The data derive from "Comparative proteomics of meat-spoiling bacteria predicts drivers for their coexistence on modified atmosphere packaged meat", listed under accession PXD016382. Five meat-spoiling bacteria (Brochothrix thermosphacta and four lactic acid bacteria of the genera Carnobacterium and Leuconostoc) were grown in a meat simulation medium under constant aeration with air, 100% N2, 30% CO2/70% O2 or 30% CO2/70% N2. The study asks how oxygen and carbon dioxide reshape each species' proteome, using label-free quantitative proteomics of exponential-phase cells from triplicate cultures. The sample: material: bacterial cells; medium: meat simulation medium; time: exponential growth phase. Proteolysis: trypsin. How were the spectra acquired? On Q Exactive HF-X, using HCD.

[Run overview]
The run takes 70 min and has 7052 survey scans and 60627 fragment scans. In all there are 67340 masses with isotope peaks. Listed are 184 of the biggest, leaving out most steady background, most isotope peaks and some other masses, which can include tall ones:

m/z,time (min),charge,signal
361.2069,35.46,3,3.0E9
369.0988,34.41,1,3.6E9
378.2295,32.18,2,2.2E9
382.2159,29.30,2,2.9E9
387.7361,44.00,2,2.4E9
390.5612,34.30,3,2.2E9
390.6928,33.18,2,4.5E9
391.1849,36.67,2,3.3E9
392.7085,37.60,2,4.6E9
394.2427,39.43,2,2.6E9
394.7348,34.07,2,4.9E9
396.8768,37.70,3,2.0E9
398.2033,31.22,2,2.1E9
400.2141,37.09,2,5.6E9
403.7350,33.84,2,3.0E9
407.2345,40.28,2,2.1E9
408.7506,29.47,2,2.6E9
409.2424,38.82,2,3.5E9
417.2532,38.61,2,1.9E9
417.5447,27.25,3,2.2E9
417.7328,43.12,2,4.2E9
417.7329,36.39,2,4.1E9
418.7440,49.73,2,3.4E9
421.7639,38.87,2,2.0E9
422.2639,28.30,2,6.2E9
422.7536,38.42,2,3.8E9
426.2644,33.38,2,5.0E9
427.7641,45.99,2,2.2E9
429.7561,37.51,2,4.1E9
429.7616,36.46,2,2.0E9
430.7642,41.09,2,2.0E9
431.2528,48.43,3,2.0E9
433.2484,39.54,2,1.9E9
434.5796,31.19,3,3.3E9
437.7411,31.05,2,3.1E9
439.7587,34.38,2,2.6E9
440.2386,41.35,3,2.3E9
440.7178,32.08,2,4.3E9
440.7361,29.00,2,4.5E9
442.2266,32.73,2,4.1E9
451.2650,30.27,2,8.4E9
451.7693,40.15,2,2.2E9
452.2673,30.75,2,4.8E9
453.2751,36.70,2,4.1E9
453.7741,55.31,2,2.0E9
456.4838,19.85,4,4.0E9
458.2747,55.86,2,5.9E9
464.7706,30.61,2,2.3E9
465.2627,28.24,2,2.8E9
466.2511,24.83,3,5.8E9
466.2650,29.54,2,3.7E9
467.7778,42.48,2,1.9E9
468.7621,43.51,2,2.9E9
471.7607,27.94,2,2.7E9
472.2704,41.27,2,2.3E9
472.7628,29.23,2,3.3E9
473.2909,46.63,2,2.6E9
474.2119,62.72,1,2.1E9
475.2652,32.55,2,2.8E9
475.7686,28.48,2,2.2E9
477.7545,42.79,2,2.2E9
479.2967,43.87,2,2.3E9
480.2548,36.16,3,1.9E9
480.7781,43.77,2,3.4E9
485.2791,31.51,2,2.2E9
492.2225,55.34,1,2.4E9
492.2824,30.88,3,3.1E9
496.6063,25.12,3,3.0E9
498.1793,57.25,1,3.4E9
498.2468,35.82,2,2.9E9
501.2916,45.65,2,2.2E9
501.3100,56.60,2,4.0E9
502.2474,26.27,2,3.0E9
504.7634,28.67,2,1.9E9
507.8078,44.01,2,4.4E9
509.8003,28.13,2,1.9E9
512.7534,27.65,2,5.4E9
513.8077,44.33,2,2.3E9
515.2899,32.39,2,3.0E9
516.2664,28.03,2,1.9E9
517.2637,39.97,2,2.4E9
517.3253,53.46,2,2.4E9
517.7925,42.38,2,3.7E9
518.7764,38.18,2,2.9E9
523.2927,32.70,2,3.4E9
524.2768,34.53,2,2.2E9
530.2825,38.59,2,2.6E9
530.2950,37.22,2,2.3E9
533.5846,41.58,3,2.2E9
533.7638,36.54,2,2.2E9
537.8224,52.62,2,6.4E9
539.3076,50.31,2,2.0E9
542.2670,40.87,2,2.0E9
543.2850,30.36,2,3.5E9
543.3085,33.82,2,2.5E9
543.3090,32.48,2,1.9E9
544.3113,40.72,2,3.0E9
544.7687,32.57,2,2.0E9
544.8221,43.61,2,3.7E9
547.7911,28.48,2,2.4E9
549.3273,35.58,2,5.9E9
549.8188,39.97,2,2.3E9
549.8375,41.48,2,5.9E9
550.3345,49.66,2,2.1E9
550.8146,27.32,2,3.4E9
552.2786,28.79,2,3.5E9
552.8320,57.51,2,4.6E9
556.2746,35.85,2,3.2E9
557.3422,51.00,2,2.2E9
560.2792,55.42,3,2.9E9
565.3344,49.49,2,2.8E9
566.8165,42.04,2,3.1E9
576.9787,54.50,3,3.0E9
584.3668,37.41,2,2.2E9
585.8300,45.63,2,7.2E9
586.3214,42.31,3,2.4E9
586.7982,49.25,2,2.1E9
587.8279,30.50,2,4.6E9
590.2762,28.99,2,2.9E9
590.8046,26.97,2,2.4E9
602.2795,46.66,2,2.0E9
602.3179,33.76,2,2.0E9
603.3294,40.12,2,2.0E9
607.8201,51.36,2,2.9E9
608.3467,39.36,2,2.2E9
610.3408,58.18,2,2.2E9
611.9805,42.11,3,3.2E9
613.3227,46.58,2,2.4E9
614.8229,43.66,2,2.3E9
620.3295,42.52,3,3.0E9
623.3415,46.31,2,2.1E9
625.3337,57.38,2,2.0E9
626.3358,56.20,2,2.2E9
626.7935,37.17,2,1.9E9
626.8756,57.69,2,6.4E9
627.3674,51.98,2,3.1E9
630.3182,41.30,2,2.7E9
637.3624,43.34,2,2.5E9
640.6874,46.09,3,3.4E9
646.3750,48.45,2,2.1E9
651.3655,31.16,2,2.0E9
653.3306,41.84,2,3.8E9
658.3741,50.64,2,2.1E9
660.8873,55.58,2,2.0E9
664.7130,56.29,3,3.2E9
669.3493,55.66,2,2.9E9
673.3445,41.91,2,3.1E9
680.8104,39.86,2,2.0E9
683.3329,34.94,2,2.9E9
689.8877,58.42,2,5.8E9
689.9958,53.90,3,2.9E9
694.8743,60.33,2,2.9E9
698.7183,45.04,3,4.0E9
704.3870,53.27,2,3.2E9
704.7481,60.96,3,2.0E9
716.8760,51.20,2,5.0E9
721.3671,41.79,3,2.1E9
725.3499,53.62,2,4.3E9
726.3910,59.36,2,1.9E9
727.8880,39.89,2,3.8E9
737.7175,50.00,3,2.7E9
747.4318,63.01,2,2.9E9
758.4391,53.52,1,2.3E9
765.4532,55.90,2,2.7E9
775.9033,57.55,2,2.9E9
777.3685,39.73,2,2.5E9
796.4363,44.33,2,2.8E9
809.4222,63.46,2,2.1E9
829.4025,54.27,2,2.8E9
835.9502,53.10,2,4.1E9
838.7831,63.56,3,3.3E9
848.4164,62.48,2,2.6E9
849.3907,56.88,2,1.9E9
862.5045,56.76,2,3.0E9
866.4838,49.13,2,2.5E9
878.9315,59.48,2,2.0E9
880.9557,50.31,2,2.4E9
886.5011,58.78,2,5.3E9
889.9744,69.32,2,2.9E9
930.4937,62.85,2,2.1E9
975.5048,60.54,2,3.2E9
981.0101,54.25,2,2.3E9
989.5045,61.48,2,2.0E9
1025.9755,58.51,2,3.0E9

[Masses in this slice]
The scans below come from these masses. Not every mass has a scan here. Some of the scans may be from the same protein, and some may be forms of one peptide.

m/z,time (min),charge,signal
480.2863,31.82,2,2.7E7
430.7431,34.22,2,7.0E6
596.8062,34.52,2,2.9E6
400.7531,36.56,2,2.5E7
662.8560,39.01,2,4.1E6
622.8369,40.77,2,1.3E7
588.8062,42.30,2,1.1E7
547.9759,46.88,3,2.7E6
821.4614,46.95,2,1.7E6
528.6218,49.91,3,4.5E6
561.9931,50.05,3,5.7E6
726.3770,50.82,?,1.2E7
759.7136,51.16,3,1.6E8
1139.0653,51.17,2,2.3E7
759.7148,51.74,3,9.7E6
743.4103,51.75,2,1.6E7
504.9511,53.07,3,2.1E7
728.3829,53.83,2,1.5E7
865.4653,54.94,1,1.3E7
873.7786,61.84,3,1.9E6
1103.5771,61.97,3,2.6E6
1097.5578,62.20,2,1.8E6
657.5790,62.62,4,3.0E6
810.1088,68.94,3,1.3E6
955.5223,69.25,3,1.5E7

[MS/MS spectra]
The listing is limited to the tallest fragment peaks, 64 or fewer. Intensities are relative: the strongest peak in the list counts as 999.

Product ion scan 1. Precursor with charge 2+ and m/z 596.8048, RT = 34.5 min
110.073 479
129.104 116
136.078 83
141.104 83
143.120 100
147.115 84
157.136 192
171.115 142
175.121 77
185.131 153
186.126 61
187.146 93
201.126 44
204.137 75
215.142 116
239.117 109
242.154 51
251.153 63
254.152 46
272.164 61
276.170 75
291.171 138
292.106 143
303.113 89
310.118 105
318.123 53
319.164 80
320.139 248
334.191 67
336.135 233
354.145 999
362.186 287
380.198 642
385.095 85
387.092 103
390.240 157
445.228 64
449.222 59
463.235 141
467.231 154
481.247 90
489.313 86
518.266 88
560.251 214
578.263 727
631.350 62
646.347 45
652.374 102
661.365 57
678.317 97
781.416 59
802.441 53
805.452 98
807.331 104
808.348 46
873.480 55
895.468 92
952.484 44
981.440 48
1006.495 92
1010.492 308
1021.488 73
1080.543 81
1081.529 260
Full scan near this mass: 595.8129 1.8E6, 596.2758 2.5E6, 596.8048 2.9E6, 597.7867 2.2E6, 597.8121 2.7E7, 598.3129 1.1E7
Peak labels: 129.104 y1-H2O, 147.115 y1, 319.164 y3, 204.137 y2, 186.126 y2-H2O, 873.480 y9, 802.441 y8, 646.347 y6
Candidate peptides:
* TAM[+15.9949]AGVLVDDGK (prob. 90%)

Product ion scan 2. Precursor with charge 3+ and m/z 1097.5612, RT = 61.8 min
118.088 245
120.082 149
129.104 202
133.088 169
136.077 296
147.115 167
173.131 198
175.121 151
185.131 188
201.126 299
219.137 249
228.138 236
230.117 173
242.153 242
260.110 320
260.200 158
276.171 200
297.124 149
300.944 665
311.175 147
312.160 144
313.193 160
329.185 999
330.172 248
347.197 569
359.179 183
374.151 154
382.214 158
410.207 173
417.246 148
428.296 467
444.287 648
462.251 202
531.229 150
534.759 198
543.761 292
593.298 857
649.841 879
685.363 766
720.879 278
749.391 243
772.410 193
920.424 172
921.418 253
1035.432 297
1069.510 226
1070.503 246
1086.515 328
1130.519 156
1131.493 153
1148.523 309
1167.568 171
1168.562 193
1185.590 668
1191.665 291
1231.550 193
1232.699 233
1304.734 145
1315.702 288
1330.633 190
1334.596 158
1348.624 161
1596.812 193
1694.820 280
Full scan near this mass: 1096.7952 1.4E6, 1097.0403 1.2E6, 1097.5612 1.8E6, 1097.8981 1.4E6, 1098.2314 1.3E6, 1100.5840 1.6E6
Peak labels: 329.185 y3-H2O, 1185.590 b12, 347.197 y3, 1086.515 b11, 201.126 y2-H2O, 1694.820 y16, 219.137 y2, 330.172 y3-NH3, 118.088 y1, 242.153 int(GLA), 228.138 int(AGV), 1168.562 b12-NH3, 359.179 int(NMI), 230.117 a2, 410.207 b4-H2O, 1167.568 b12-H2O, 313.193 int(IAAG), 531.229 int(PMSQS), 297.124 b3-H2O
Candidate peptides:
* EQGLANSGDTIVIAAGVPMSQSGTTNMITVQTV (prob. 60%)
* something unlisted (prob. 40%)

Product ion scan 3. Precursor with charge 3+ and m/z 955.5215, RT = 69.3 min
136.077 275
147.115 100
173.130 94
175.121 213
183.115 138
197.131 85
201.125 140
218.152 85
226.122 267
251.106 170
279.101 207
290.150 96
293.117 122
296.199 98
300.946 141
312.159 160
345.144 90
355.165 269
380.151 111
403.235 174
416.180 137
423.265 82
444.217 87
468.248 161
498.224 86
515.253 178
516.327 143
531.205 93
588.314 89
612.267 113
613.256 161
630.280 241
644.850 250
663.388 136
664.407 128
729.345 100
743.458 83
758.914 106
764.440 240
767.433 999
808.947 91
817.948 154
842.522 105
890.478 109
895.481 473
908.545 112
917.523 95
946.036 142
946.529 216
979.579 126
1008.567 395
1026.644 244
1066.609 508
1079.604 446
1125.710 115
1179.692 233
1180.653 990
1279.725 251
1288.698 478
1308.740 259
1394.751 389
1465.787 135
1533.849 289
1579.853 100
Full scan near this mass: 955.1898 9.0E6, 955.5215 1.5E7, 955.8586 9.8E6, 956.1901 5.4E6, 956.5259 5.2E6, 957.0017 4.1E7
Peak labels: 1288.698 y12, 1394.751 y26-H2O++, 136.077 imm. Y, 644.850 y12++, 201.125 y2-NH3, 890.478 y8, 147.115 y1, 917.523 b9, 218.152 y2
Candidate peptides:
* GLTLNYGVVPVVYEAPSTIDEMIALAK picked at isotope +1 (prob. 45%)
* something unlisted (prob. 55%)

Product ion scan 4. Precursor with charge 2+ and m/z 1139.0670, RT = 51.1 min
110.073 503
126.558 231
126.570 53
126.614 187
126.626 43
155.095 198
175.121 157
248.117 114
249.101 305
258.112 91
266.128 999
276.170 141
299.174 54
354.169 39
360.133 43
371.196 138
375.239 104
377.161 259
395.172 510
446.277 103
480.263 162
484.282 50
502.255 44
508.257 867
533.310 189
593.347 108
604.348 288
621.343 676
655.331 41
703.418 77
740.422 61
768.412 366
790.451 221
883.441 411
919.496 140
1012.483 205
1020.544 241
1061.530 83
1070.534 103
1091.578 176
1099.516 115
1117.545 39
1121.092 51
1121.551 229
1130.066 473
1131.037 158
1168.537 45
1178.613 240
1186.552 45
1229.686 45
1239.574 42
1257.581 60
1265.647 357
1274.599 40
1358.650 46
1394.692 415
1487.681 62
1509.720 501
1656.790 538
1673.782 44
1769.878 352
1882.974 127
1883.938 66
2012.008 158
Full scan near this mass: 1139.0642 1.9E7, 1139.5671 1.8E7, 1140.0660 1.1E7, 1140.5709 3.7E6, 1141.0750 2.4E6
Peak labels: 266.128 b2, 508.257 b4, 621.343 b5, 1656.790 y16, 395.172 b3, 110.073 imm. H, 1509.720 y15, 1130.066 prec-H2O++, 1394.692 y14, 883.441 b7, 768.412 b6, 1265.647 y13, 1769.878 y17, 249.101 b2-NH3, 604.348 y6, 377.161 b3-H2O, 1020.544 y10, 1178.613 y12, 790.451 y8, 1012.483 b8, 533.310 y5, 1091.578 y11, 480.263 a4, 2012.008 y19, 175.121 y1, 276.170 y2, 919.496 y9, 371.196 int(QEI), 1882.974 y18, 1099.516 b9, 248.117 b2-H2O, 593.347 a5, 375.239 y3, 1070.534 y20++, 446.277 y4, 258.112 int(QE), 1061.530 y20-H2O++, 703.418 y7, 1487.681 b13, 740.422 a6, 1257.581 b11, 484.282 int(QEIL), 1186.552 b10, 1168.537 b10-H2O, 1673.782 b15, 1239.574 b11-H2O
Candidate peptides:
* HQEILFDESSATESVASAVTR (prob. 99%)

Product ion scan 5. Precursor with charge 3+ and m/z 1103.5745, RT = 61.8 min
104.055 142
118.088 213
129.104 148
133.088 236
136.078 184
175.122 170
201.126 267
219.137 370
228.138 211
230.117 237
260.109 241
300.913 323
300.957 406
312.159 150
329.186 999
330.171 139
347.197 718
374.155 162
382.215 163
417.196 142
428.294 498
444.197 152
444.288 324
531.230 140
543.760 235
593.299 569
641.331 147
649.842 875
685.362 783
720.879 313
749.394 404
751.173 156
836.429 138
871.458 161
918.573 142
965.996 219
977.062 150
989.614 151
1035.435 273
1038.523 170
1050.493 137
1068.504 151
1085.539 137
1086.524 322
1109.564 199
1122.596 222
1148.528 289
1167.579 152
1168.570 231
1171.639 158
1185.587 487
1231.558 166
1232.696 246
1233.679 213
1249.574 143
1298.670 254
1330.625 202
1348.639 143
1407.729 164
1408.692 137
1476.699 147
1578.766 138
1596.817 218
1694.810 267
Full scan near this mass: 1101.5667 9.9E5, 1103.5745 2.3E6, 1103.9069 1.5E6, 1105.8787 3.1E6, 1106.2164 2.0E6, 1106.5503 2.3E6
Peak labels: 329.186 y3-H2O, 347.197 y3, 1185.587 b12, 219.137 y2, 1086.524 b11, 201.126 y2-H2O, 1298.670 b13, 230.117 a2, 1168.570 b12-NH3, 1596.817 b17, 118.088 y1, 228.138 int(AGV), 1167.579 b12-H2O, 444.197 int(PMSQ), 1068.504 b11-H2O, 104.055 imm. M, 531.230 int(PMSQS), 330.171 y3-NH3
Candidate peptides:
* EQGLANSGDTIVIAAGVPMSQSGTTNM[+15.9949]ITVQTV picked at isotope +2 (prob. 30%)
* EQGLANSGDTIVIAAGVPM[+15.9949]SQSGTTNMITVQTV picked at isotope +2 (prob. 25%)
* something unlisted (prob. 45%)

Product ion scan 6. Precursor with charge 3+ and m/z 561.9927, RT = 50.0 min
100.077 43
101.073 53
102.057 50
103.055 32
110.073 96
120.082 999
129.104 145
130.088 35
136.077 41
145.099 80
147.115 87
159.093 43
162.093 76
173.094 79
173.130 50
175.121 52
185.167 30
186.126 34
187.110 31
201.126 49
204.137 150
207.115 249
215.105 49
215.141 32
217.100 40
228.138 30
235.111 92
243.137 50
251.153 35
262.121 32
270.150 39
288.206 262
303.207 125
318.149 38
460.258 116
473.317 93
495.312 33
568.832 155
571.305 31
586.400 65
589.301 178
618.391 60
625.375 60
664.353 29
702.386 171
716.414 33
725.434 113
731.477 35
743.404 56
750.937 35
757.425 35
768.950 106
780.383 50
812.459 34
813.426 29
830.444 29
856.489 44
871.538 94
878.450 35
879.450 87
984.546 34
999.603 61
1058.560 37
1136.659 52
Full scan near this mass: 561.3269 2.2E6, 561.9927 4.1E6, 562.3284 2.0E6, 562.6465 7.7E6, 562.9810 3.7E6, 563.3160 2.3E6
Peak labels: 120.082 imm. F, 207.115 a2, 568.832 y11++, 204.137 y2, 129.104 y1-H2O, 303.207 y3, 725.434 y14++, 768.950 y15++, 110.073 imm. H, 871.538 y9, 473.317 y5, 235.111 b2, 147.115 y1, 586.400 y6, 999.603 y10, 625.375 y12++, 101.073 imm. Q, 1136.659 y11, 173.130 int(TV-CO), 102.057 imm. E, 201.126 int(TV), 217.100 b2-H2O, 318.149 b3-H2O, 130.088 y1-NH3, 251.153 int(IH), 186.126 y2-H2O, 187.110 y2-NH3
Candidate peptides:
* FSTVIHQGEVLGIVGK (prob. 99%)
Probably co-isolated: ATVDKLDLQLEGDLR/3 at m/z 562.65, with 173.094 b2, 175.121 y1, 288.206 y2, 460.258 y4, 589.301 y5, 702.386 y6, 743.404 b7, 830.444 y7, 856.489 b8, 984.546 b9, 1058.560 y9

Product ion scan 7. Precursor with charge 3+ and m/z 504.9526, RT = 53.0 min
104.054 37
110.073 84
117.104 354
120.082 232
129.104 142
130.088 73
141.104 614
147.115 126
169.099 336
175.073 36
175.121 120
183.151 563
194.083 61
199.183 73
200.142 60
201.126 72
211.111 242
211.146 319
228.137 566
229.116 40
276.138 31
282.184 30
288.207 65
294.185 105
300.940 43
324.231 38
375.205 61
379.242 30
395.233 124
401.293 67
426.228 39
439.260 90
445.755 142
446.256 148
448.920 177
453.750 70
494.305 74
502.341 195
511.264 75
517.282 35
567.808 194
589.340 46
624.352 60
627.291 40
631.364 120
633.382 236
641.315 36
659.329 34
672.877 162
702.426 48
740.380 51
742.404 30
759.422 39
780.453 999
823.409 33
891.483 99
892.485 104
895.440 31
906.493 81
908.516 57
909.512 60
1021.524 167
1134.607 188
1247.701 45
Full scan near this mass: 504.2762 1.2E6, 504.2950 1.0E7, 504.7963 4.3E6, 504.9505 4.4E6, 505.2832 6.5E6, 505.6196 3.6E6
Peak labels: 141.104 a2, 169.099 b2, 120.082 imm. F, 567.808 y9++, 1134.607 y9, 448.920 y11+++, 1021.524 y8, 672.877 y11++, 129.104 y1-H2O, 147.115 y1, 395.233 y3, 631.364 y5, 294.185 y2, 439.260 int(PIID), 110.073 imm. H, 906.493 y7, 511.264 y8++, 494.305 y4, 130.088 y1-NH3, 453.750 y7++, 624.352 y10++, 589.340 b6-H2O, 1247.701 y10, 759.422 y6, 324.231 int(PII), 282.184 int(API), 379.242 b4, 742.404 y6-NH3
Candidate peptides:
* PAPIIDFQHVTFK (prob. 99%)
Probably co-isolated: VQFMTIIR/2 at m/z 504.30, with 175.121 y1, 228.137 b2, 288.207 y2, 375.205 b3, 401.293 y3, 502.341 y4, 633.382 y5, 780.453 y6, 908.516 y7

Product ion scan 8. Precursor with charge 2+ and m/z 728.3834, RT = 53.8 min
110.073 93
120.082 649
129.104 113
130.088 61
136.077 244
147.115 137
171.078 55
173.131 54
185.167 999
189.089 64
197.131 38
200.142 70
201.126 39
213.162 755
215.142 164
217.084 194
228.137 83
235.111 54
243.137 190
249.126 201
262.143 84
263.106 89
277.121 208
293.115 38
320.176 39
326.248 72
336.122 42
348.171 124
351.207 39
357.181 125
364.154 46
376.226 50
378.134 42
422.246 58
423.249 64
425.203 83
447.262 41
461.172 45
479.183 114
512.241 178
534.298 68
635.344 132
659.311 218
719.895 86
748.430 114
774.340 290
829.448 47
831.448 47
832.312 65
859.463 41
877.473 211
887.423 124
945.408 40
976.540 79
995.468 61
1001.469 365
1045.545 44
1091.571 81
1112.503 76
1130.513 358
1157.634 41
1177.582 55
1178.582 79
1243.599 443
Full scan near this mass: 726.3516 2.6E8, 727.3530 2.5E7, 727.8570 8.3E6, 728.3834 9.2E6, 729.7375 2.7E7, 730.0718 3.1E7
Peak labels: 185.167 a2, 213.162 b2, 120.082 imm. F, 1243.599 y10, 1001.469 y8, 1130.513 y9, 774.340 y6, 136.077 imm. Y, 659.311 y5, 243.137 int(IE), 512.241 y4, 215.142 int(IE-CO), 147.115 y1, 357.181 int(IEN), 887.423 y7, 129.104 y1-H2O, 263.106 int(DF), 262.143 y2, 228.137 int(NI), 1178.582 b10-NH3 13C, 1112.503 y9-H2O, 326.248 b3, 200.142 int(NI-CO), 130.088 y1-NH3, 1177.582 b10-NH3, 235.111 int(FS)
Candidate peptides:
* LVIENIDFSYDK (prob. 99%)
Probably co-isolated: TDFDVELTSAGTAK/2 at m/z 727.86, with 217.084 b2, 364.154 b3, 376.226 y4, 447.262 y5, 479.183 b4, 534.298 y6, 635.344 y7, 748.430 y8, 877.473 y9, 976.540 y10, 1091.571 y11

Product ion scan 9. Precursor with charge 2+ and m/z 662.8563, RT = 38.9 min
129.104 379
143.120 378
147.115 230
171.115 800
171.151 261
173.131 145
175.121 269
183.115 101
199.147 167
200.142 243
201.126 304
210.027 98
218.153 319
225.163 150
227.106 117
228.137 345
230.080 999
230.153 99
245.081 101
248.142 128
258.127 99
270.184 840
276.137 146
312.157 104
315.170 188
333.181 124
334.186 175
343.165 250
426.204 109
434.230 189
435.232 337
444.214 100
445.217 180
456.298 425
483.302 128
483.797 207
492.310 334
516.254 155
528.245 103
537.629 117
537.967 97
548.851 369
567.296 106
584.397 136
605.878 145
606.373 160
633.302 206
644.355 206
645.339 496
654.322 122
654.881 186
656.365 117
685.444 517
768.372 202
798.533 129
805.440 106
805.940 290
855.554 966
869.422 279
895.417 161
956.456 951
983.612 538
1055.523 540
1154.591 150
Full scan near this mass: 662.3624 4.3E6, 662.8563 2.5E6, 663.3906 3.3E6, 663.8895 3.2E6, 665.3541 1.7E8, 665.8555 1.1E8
Peak labels: 956.456 y9, 270.184 b3, 171.115 b2, 1055.523 y10, 143.120 a2, 869.422 y8, 175.121 y1, 768.372 y7, 1154.591 y11, 654.322 y6, 426.204 y8-H2O++, 567.296 y5
Candidate peptides:
* AVVVSTNSGYTAR (prob. 99%)

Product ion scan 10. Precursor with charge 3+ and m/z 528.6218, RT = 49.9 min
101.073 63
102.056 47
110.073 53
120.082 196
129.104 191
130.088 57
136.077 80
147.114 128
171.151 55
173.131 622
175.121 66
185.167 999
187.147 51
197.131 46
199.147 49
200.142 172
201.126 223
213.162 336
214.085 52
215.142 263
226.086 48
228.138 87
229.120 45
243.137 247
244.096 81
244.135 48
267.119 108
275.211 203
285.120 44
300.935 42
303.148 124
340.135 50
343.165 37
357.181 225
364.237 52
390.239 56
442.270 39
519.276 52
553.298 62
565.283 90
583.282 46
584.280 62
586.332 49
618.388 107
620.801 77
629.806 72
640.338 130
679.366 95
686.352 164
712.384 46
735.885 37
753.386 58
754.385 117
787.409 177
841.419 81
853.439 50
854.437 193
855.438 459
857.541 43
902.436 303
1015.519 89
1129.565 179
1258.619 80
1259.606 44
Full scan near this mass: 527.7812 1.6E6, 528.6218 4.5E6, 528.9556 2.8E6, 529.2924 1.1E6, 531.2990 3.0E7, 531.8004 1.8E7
Relative to scan 8, this peptide measures about 128.09 Da heavier. The peaks in common include that scan's b2 and y1. Moved by the same mass: scan 8's y2 to 390.239 (y3 here), y4 to 640.338 (y5 here), y5 to 787.409 (y6 here), y6 to 902.436 (y7 here), y7 to 1015.519 (y8 here).
Peak labels: 185.167 a2, 213.162 b2, 902.436 y7, 215.142 int(IE-CO), 243.137 int(IE), 357.181 int(IEN), 201.126 int(ID-CO), 275.211 y2, 120.082 imm. F, 129.104 y1-H2O, 1129.565 y9, 787.409 y6, 200.142 int(NI-CO), 686.352 y11++, 640.338 y5, 147.114 y1, 565.283 y9++, 1015.519 y8, 228.138 int(NI), 244.096 int(EN), 136.077 imm. Y, 1258.619 y10, 620.801 y10-H2O++, 629.806 y10++, 130.088 y1-NH3, 390.239 y3, 226.086 int(EN-H2O), 102.056 imm. E, 229.120 int(ID), 735.885 y12++, 343.165 int(NID)
Candidate peptides:
* LVIENIDFSYDKK (prob. 99%)

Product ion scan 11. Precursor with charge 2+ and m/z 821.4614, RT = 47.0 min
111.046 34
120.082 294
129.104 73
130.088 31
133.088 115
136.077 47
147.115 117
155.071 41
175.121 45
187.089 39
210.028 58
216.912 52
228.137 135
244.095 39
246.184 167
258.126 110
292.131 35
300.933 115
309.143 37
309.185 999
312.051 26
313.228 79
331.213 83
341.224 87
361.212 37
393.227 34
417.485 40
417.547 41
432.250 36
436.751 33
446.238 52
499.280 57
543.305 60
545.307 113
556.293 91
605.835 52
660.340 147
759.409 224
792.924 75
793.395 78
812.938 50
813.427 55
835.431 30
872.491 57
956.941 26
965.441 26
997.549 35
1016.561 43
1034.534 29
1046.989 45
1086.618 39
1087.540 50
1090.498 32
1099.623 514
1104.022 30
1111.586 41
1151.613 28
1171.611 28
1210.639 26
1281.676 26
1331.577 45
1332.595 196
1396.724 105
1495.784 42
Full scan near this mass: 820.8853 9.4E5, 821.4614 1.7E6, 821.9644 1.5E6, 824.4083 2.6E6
Peak labels: 246.184 y2, 147.115 y1, 1396.724 b14, 556.293 b5, 129.104 y1-H2O, 499.280 b10++, 813.427 b8, 605.835 b12++, 812.938 prec-NH3++, 1495.784 b15, 1111.586 b11, 1086.618 y11, 361.212 y3, 432.250 y4, 997.549 b10, 130.088 y1-NH3, 1281.676 b13, 1210.639 b12
Candidate peptides:
* RANVDVASLANVADVK (prob. 99%)

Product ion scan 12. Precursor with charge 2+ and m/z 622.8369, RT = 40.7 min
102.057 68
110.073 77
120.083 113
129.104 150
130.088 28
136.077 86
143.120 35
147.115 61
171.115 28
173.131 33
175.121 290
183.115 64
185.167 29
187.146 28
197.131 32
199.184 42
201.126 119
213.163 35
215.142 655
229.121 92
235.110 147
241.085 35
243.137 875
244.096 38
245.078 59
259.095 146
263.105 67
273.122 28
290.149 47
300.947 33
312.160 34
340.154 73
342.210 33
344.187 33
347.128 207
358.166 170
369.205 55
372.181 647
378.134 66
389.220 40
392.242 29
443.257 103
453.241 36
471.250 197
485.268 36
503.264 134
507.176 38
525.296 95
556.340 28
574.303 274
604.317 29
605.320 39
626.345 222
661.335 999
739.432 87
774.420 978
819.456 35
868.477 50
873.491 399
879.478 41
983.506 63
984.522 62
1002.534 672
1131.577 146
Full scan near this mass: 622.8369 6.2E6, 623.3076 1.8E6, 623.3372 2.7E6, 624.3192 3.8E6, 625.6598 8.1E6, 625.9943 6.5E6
Peak labels: 661.335 y6, 774.420 y7, 243.137 b2, 1002.534 y9, 215.142 a2, 372.181 b3, 873.491 y8, 175.121 y1, 574.303 y5, 471.250 b4, 358.166 int(EEV), 259.095 int(EE), 1131.577 y10, 503.264 y4, 201.126 int(LS), 443.257 a4, 229.121 int(EV), 340.154 int(EEV-H2O), 102.057 imm. E, 183.115 int(LS-H2O), 984.522 y9-H2O, 290.149 y2, 389.220 y3, 453.241 b4-H2O, 213.163 int(VL), 241.085 int(EE-H2O), 342.210 int(EVL), 173.131 int(LS-CO), 344.187 a3, 185.167 int(VL-CO), 273.122 y2-NH3
Candidate peptides:
* IEEVLSANVDR (prob. 99%)

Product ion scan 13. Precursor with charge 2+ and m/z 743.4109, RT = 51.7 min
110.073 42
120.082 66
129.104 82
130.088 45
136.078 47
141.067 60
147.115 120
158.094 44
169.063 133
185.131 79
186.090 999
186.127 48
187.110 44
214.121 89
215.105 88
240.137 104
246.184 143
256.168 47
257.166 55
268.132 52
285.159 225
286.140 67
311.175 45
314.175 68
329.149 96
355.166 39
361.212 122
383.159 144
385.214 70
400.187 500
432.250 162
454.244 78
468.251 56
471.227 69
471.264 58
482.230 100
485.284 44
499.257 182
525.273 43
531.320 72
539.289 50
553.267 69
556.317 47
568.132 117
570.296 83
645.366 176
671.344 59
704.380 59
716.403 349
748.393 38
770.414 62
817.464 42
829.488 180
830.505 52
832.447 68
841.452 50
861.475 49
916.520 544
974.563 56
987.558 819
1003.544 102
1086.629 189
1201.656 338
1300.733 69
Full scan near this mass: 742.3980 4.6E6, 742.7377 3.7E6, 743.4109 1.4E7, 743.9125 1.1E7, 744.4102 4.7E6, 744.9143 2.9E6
Against scan 11, this peptide measures about 156.10 Da lighter. Shared peaks include that scan's y1, y2, y3, y4 and y11. Moved by the same mass: that scan's b5 to 400.187 (b4 here), b10 to 841.452 (b9 here).
Peak labels: 186.090 b2, 987.558 y10, 916.520 y9, 400.187 b4, 716.403 y7, 1201.656 y12, 285.159 b3, 1086.629 y11, 499.257 b5, 829.488 y8, 645.366 y6, 432.250 y4, 383.159 b4-NH3, 246.184 y2, 169.063 b2-NH3, 361.212 y3, 147.115 y1, 482.230 b5-NH3, 329.149 int(NVD), 214.121 int(NV), 215.105 int(VD), 570.296 b6, 129.104 y1-H2O, 185.131 int(LA), 531.320 y5, 385.214 int(VDVA), 1300.733 y13, 553.267 b6-NH3, 314.175 int(VDV), 770.414 b8, 471.264 a5, 257.166 a3, 268.132 b3-NH3, 841.452 b9, 186.127 int(NV-CO), 130.088 y1-NH3, 187.110 int(VD-CO), 158.094 a2
Candidate peptides:
* ANVDVASLANVADVK (prob. 99%)

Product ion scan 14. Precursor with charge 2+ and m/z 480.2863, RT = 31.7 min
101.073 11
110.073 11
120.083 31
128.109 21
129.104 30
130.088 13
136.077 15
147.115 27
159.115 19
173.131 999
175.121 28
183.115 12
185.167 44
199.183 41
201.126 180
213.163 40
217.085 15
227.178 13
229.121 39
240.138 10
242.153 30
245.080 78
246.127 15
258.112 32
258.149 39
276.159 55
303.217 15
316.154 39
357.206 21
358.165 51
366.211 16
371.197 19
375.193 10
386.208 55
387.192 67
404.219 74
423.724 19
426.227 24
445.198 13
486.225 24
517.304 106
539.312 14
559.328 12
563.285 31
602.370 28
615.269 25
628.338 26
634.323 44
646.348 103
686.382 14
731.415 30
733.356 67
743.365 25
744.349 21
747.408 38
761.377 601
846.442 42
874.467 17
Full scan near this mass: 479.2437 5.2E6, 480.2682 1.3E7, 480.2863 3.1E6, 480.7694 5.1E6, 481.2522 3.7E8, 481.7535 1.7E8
Peak labels: 185.167 a2, 634.323 y8, 213.163 b2, 747.408 y9, 563.285 y7, 129.104 y1-H2O, 147.115 y1, 130.088 y1-NH3
Candidate peptides:
* VLIAGASGSGK (prob. 90%)
Probably co-isolated: SLDEIQEK/2 at m/z 481.25, with 201.126 b2, 276.159 y2, 316.154 b3, 404.219 y3, 445.198 b4, 517.304 y4, 646.348 y5, 761.377 y6, 874.467 y7

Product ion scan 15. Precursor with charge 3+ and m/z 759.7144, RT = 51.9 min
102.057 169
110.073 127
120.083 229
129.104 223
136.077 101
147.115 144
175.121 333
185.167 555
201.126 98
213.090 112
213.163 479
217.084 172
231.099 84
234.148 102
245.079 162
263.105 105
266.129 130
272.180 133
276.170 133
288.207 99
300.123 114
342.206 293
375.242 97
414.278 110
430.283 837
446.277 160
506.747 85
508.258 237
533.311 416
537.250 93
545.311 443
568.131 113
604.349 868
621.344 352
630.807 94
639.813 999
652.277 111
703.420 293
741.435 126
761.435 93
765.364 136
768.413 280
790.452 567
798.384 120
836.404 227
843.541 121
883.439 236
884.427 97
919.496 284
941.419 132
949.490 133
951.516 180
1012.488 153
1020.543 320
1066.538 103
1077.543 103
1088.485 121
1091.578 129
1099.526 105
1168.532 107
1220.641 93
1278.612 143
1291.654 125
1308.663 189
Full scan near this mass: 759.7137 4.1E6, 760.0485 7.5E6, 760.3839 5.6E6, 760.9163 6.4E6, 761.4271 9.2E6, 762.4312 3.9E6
Same neutral mass as scan 4, at another charge. Recurring here: scan 4's y4, y5, y6, y7, y8, y9, y10 and y11.
Peak labels: 604.349 y6, 790.452 y8, 533.311 y5, 621.344 b5, 175.121 y1, 1020.543 y10, 703.420 y7, 919.496 y9, 768.413 b6, 508.258 b4, 883.439 b7, 120.083 imm. F, 217.084 int(ES), 102.057 imm. E, 245.079 int(DE), 446.277 y4, 1012.488 b8, 276.170 y2, 266.129 b2, 1091.578 y11, 110.073 imm. H, 213.090 int(TE-H2O), 1168.532 b10-H2O, 1099.526 b9, 263.105 int(FD), 201.126 int(VT), 375.242 y3, 506.747 b8++, 231.099 int(TE)
Candidate peptides:
* HQEILFDESSATESVASAVTR (prob. 99%)
Probably co-isolated: VLEVQLAIDTGM[+15.9949]GR/2 at m/z 759.41, with 213.163 b2, 342.206 b3, 537.250 y5, 652.277 y6, 765.364 y7, 836.404 y8, 949.490 y9, 1077.543 y10

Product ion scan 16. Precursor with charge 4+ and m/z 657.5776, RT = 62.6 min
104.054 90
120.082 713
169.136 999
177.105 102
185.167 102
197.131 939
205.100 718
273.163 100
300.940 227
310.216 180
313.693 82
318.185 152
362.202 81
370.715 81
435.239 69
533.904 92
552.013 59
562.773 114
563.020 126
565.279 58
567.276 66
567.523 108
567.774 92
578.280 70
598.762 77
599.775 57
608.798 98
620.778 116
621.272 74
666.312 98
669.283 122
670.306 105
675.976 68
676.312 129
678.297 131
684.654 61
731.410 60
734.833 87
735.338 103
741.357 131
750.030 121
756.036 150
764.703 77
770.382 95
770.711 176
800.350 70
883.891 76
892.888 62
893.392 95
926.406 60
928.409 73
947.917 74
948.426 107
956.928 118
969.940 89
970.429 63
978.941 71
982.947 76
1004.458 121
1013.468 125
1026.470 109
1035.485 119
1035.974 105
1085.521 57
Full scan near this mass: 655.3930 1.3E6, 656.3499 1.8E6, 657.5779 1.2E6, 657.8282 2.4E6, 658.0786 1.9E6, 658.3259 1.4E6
Peak labels: 205.100 b2, 120.082 imm. F, 310.216 int(LPV), 770.711 y20+++, 318.185 b3, 678.297 y11++, 669.283 y11-H2O++, 735.338 y12++ 13C, 177.105 a2, 608.798 y10++, 533.904 y13+++, 104.054 imm. M, 734.833 y12++, 313.693 y5++, 362.202 y6-NH3++, 370.715 y6++, 578.280 y20++++, 800.350 y13++, 435.239 y7++, 565.279 y9++
Candidate peptides:
* FGLPVITATQMLDSMEENPRPTR plus an aluminium ion in place of three protons (+23.958 Da), site not determined (prob. 40%)
* something unlisted (prob. 60%)

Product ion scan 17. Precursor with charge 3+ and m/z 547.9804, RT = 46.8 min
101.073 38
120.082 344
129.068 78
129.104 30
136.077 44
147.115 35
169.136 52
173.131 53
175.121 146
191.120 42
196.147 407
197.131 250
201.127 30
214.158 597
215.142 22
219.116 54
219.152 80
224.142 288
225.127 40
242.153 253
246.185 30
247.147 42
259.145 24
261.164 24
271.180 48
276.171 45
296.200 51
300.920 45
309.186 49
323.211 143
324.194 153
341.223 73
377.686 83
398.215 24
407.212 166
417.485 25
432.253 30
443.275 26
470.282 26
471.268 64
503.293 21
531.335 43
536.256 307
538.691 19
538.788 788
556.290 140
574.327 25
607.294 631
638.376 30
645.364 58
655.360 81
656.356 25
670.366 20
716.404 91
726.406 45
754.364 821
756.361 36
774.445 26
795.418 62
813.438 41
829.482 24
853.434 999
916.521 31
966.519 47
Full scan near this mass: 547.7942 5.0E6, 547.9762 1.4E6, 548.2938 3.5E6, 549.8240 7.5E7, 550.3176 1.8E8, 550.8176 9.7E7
Same neutral mass as scan 11, in a different charge state and at about the same time. Recurring here: that scan's b5, b8, y1, y2 and y4.
Peak labels: 556.290 b5, 716.404 y7, 655.360 b6, 795.418 b8-H2O, 645.364 y6, 726.406 b7, 813.438 b8, 147.115 y1, 916.521 y9, 129.104 y1-H2O, 246.185 y2, 432.253 y4, 398.215 b8-H2O++, 829.482 y8
Candidate peptides:
* RANVDVASLANVADVK (prob. 90%)
Probably co-isolated: QIVFAEMTR/2 at m/z 547.80, with 175.121 y1, 242.153 b2, 276.171 y2, 341.223 b3, 407.212 y3, 536.256 y4, 607.294 y5, 754.364 y6, 853.434 y7, 966.519 y8

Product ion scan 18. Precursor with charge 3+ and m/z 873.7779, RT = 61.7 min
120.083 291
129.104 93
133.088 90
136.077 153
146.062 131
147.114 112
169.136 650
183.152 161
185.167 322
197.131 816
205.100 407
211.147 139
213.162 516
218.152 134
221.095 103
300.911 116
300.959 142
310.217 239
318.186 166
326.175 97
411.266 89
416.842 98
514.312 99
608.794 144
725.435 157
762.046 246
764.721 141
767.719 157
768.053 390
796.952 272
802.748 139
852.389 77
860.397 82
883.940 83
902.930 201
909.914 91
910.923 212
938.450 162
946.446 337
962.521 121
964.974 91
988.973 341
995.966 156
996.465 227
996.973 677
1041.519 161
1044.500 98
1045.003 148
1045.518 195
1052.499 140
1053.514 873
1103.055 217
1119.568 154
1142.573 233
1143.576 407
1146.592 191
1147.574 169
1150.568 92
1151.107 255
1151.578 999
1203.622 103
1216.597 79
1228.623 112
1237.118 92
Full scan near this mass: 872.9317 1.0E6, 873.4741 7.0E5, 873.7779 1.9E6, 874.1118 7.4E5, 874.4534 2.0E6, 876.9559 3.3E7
Peak labels: 1151.578 y20++, 1053.514 y18++, 996.973 y17++, 205.100 b2, 768.053 y20+++, 946.446 y16++, 120.083 imm. F, 310.217 int(LPV), 1142.573 y20-H2O++, 1103.055 y19++, 910.923 y15++, 318.186 b3, 1045.003 y18-NH3++, 608.794 y10++, 514.312 b5, 1044.500 y18-H2O++, 964.974 y17-CH4SO++, 411.266 int(PVIT), 860.397 y14++, 1216.597 y10
Candidate peptides:
* FGLPVITATQM[+15.9949]LDSMEENPRPTR (prob. 90%)

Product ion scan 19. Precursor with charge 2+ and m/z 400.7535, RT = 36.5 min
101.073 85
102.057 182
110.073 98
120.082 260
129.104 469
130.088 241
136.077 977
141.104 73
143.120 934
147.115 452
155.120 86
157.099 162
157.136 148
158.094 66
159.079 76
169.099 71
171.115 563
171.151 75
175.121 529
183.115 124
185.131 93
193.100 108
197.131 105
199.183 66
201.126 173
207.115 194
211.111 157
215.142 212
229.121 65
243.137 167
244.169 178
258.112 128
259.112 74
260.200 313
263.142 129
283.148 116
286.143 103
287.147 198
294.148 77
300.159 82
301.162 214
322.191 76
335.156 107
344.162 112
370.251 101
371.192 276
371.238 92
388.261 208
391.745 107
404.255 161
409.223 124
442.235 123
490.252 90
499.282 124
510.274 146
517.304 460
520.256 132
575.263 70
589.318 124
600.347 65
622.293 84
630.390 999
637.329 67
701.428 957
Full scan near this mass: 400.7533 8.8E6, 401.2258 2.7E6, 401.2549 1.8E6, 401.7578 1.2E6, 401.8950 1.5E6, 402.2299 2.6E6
Peak labels: 630.390 y5, 701.428 y6, 143.120 a2, 171.115 b2, 129.104 y1-H2O, 517.304 y4, 147.115 y1, 260.200 y2, 130.088 y1-NH3, 388.261 y3, 102.057 imm. E, 442.235 int(AIEQ), 391.745 prec-H2O++, 370.251 y3-H2O, 371.238 y3-NH3, 101.073 imm. Q
Candidate peptides:
* VAIEQLK (prob. 95%)

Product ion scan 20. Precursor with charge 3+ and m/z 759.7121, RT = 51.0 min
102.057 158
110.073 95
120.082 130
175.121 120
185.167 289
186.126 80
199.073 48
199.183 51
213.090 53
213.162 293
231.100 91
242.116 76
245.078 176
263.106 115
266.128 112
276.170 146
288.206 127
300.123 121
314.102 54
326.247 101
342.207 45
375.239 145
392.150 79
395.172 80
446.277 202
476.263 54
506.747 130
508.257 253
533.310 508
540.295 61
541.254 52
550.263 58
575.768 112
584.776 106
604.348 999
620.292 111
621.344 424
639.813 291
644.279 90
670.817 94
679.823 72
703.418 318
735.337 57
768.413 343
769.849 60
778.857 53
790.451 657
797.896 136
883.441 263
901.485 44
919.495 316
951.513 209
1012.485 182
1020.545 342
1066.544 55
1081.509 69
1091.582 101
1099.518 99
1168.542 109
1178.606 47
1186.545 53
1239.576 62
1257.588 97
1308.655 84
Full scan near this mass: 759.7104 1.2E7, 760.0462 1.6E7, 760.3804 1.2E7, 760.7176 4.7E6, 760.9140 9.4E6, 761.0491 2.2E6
The same neutral mass as scan 4, in a different charge state and at about the same time. Recurring here: scan 4's y5, y6, y7, y8, y9, y10, y11 and y12.
Peak labels: 604.348 y6, 790.451 y8, 533.310 y5, 621.344 b5, 768.413 b6, 1020.545 y10, 703.418 y7, 919.495 y9, 883.441 b7, 508.257 b4, 446.277 y4, 1012.485 b8, 245.078 int(DE), 102.057 imm. E, 276.170 y2, 375.239 y3, 506.747 b8++, 120.082 imm. F, 175.121 y1, 263.106 int(FD), 266.128 b2, 620.292 b11-H2O++, 1168.542 b10-H2O, 584.776 b10-H2O++, 1091.582 y11, 1099.518 b9, 1257.588 b11, 110.073 imm. H, 670.817 b12-H2O++, 231.100 int(TE), 395.172 b3, 392.150 int(FDE), 679.823 b12++, 1081.509 b9-H2O, 1239.576 b11-H2O, 550.263 b9++, 735.337 b13-H2O++, 1186.545 b10, 213.090 int(TE-H2O), 778.857 b14-H2O++, 541.254 b9-H2O++, 1178.606 y12, 901.485 y9-H2O
Candidate peptides:
* HQEILFDESSATESVASAVTR (prob. 99%)

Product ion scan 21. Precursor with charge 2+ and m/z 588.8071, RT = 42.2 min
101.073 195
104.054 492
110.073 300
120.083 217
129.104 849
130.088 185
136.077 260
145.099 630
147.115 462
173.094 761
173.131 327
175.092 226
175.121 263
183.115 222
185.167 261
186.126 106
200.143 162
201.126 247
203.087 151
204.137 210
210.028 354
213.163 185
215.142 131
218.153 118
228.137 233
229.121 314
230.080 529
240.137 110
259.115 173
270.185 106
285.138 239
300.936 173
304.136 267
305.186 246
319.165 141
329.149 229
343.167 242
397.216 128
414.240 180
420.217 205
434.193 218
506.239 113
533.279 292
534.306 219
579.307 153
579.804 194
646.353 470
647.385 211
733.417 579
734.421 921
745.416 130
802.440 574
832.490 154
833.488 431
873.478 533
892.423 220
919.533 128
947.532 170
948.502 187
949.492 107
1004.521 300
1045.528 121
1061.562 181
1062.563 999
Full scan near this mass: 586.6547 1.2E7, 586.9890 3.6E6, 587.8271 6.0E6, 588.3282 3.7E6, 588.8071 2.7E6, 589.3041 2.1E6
Relative to scan 1, this peptide measures about 16.00 Da lighter. Shared peaks include scan 1's y1, y2, y3, y6, y8 and y9.
Peak labels: 129.104 y1-H2O, 173.094 b2, 145.099 a2, 802.440 y8, 873.478 y9, 104.054 imm. M, 646.353 y6, 147.115 y1, 1004.521 y10, 304.136 b3, 228.137 int(AGV), 434.193 y4, 204.137 y2, 579.804 prec-H2O++, 130.088 y1-NH3, 319.165 y3, 745.416 y7, 270.185 int(GVL), 186.126 y2-H2O
Candidate peptides:
* TAMAGVLVDDGK (prob. 99%)

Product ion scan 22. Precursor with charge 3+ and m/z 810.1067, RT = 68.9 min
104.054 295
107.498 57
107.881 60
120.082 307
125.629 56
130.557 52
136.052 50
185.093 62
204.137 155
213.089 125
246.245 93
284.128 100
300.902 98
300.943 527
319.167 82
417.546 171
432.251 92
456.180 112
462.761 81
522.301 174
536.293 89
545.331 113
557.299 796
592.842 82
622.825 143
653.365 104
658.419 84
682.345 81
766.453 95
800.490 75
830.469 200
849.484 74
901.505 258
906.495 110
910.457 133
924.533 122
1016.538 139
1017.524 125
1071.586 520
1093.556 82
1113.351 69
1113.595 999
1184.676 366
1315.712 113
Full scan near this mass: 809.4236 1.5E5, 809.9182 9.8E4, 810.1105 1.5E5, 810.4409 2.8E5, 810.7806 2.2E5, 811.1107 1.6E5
Peak labels: 1113.595 y11, 557.299 y11++, 1071.586 b10, 1184.676 b11, 120.082 imm. F, 104.054 imm. M, 901.505 y9, 830.469 y8, 204.137 y2, 622.825 y12++, 1016.538 y10, 213.089 int(PD), 924.533 b9, 1315.712 b12, 545.331 y5, 906.495 b9-H2O, 653.365 b6, 284.128 int(PDA), 766.453 b7, 432.251 y4, 536.293 b10++, 658.419 y6, 592.842 b11++, 319.167 y3, 462.761 b9++, 849.484 b8-H2O, 185.093 b2-H2O
Candidate peptides:
* TTLSHLLTGFLMPDAGDILLDGK (prob. 99%)

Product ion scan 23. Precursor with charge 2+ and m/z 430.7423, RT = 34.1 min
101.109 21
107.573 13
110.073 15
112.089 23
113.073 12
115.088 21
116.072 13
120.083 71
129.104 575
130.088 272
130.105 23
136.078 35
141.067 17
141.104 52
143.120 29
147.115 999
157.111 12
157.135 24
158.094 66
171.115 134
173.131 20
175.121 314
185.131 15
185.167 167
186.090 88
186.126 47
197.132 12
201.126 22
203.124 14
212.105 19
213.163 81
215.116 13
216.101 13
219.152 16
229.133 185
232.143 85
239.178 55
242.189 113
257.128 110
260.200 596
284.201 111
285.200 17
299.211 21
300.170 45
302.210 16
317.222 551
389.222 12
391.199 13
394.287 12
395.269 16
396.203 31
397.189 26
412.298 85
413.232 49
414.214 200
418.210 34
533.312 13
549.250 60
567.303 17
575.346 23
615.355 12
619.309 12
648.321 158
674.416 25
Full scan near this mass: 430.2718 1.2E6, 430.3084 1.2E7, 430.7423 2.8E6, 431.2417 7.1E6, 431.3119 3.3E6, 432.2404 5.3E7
Peak labels: 175.121 y1, 185.167 a2, 648.321 y6, 232.143 y2, 213.163 b2, 158.094 y1-NH3, 549.250 y5, 418.210 y4, 112.089 imm. R-NH3, 215.116 y2-NH3, 157.111 y1-H2O
Candidate peptides:
* VIVMADGR (prob. 99%)

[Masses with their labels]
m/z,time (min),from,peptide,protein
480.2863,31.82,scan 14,VLIAGASGSGK,ABC transporter ATP-binding protein (A0AB35G127)
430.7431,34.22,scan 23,VIVMADGR,ABC transporter ATP-binding protein (A0AB35G127)
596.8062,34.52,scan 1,TAM[+15.9949]AGVLVDDGK,ABC transporter ATP-binding protein (A0AB35G127)
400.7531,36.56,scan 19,VAIEQLK,ABC transporter ATP-binding protein (A0AB35G127)
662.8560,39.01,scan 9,AVVVSTNSGYTAR,pyk
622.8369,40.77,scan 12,IEEVLSANVDR,ABC transporter ATP-binding protein (A0AB35G127)
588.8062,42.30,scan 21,TAMAGVLVDDGK,ABC transporter ATP-binding protein (A0AB35G127)
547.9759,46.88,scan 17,RANVDVASLANVADVK,ABC transporter ATP-binding protein (A0AB35G127)
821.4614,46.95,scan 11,RANVDVASLANVADVK,ABC transporter ATP-binding protein (A0AB35G127)
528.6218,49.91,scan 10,LVIENIDFSYDKK,ABC transporter ATP-binding protein (A0AB35G127)
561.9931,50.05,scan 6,FSTVIHQGEVLGIVGK,ABC transporter ATP-binding protein (A0AB35G127)
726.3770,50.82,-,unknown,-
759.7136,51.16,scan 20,HQEILFDESSATESVASAVTR,pyk
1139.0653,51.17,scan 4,HQEILFDESSATESVASAVTR,pyk
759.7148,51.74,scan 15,HQEILFDESSATESVASAVTR,pyk
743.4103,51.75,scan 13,ANVDVASLANVADVK,ABC transporter ATP-binding protein (A0AB35G127)
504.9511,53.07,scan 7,PAPIIDFQHVTFK,ABC transporter ATP-binding protein (A0AB35G127)
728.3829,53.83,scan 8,LVIENIDFSYDK,ABC transporter ATP-binding protein (A0AB35G127)
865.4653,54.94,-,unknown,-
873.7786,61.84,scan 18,FGLPVITATQM[+15.9949]LDSMEENPRPTR,pyk
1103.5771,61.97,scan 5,EQGLANSGDTIVIAAGVPMSQSGTTNM[+15.9949]ITVQTV picked at isotope +2 (only a guess),"pyk, if the peptide is right"
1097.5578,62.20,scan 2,EQGLANSGDTIVIAAGVPMSQSGTTNMITVQTV (uncertain),"pyk, if the peptide is right"
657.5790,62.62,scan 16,FGLPVITATQMLDSMEENPRPTR with an aluminium ion in place of three protons (+23.958 Da); the site is not settled (only a guess),"pyk, if the peptide is right"
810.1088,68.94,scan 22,TTLSHLLTGFLMPDAGDILLDGK,ABC transporter ATP-binding protein (A0AB35G127)
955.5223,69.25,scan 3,GLTLNYGVVPVVYEAPSTIDEMIALAK picked at isotope +1 (only a guess),"pyk, if the peptide is right"

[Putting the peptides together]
- Scans 1, 6, 7, 8, 10, 11, 12, 13, 14, 17, 19, 21, 22 and 23: 12 peptides of ABC transporter ATP-binding protein (KII88_08365, A0AB35G127). These scans cover residues 2-14, 36-46, 154-165, 206-224, 256-271, 280-286, 299-311, 318-333 and 339-361 of its 559 residues.
- Scans 4, 9, 15, 18 and 20: 3 peptides of Pyruvate kinase (pyk, A0AB35G0F5). These scans cover residues 271-293, 346-366 and 375-387 of its 473 residues. Scans 2, 3, 5 and 16 may belong here too.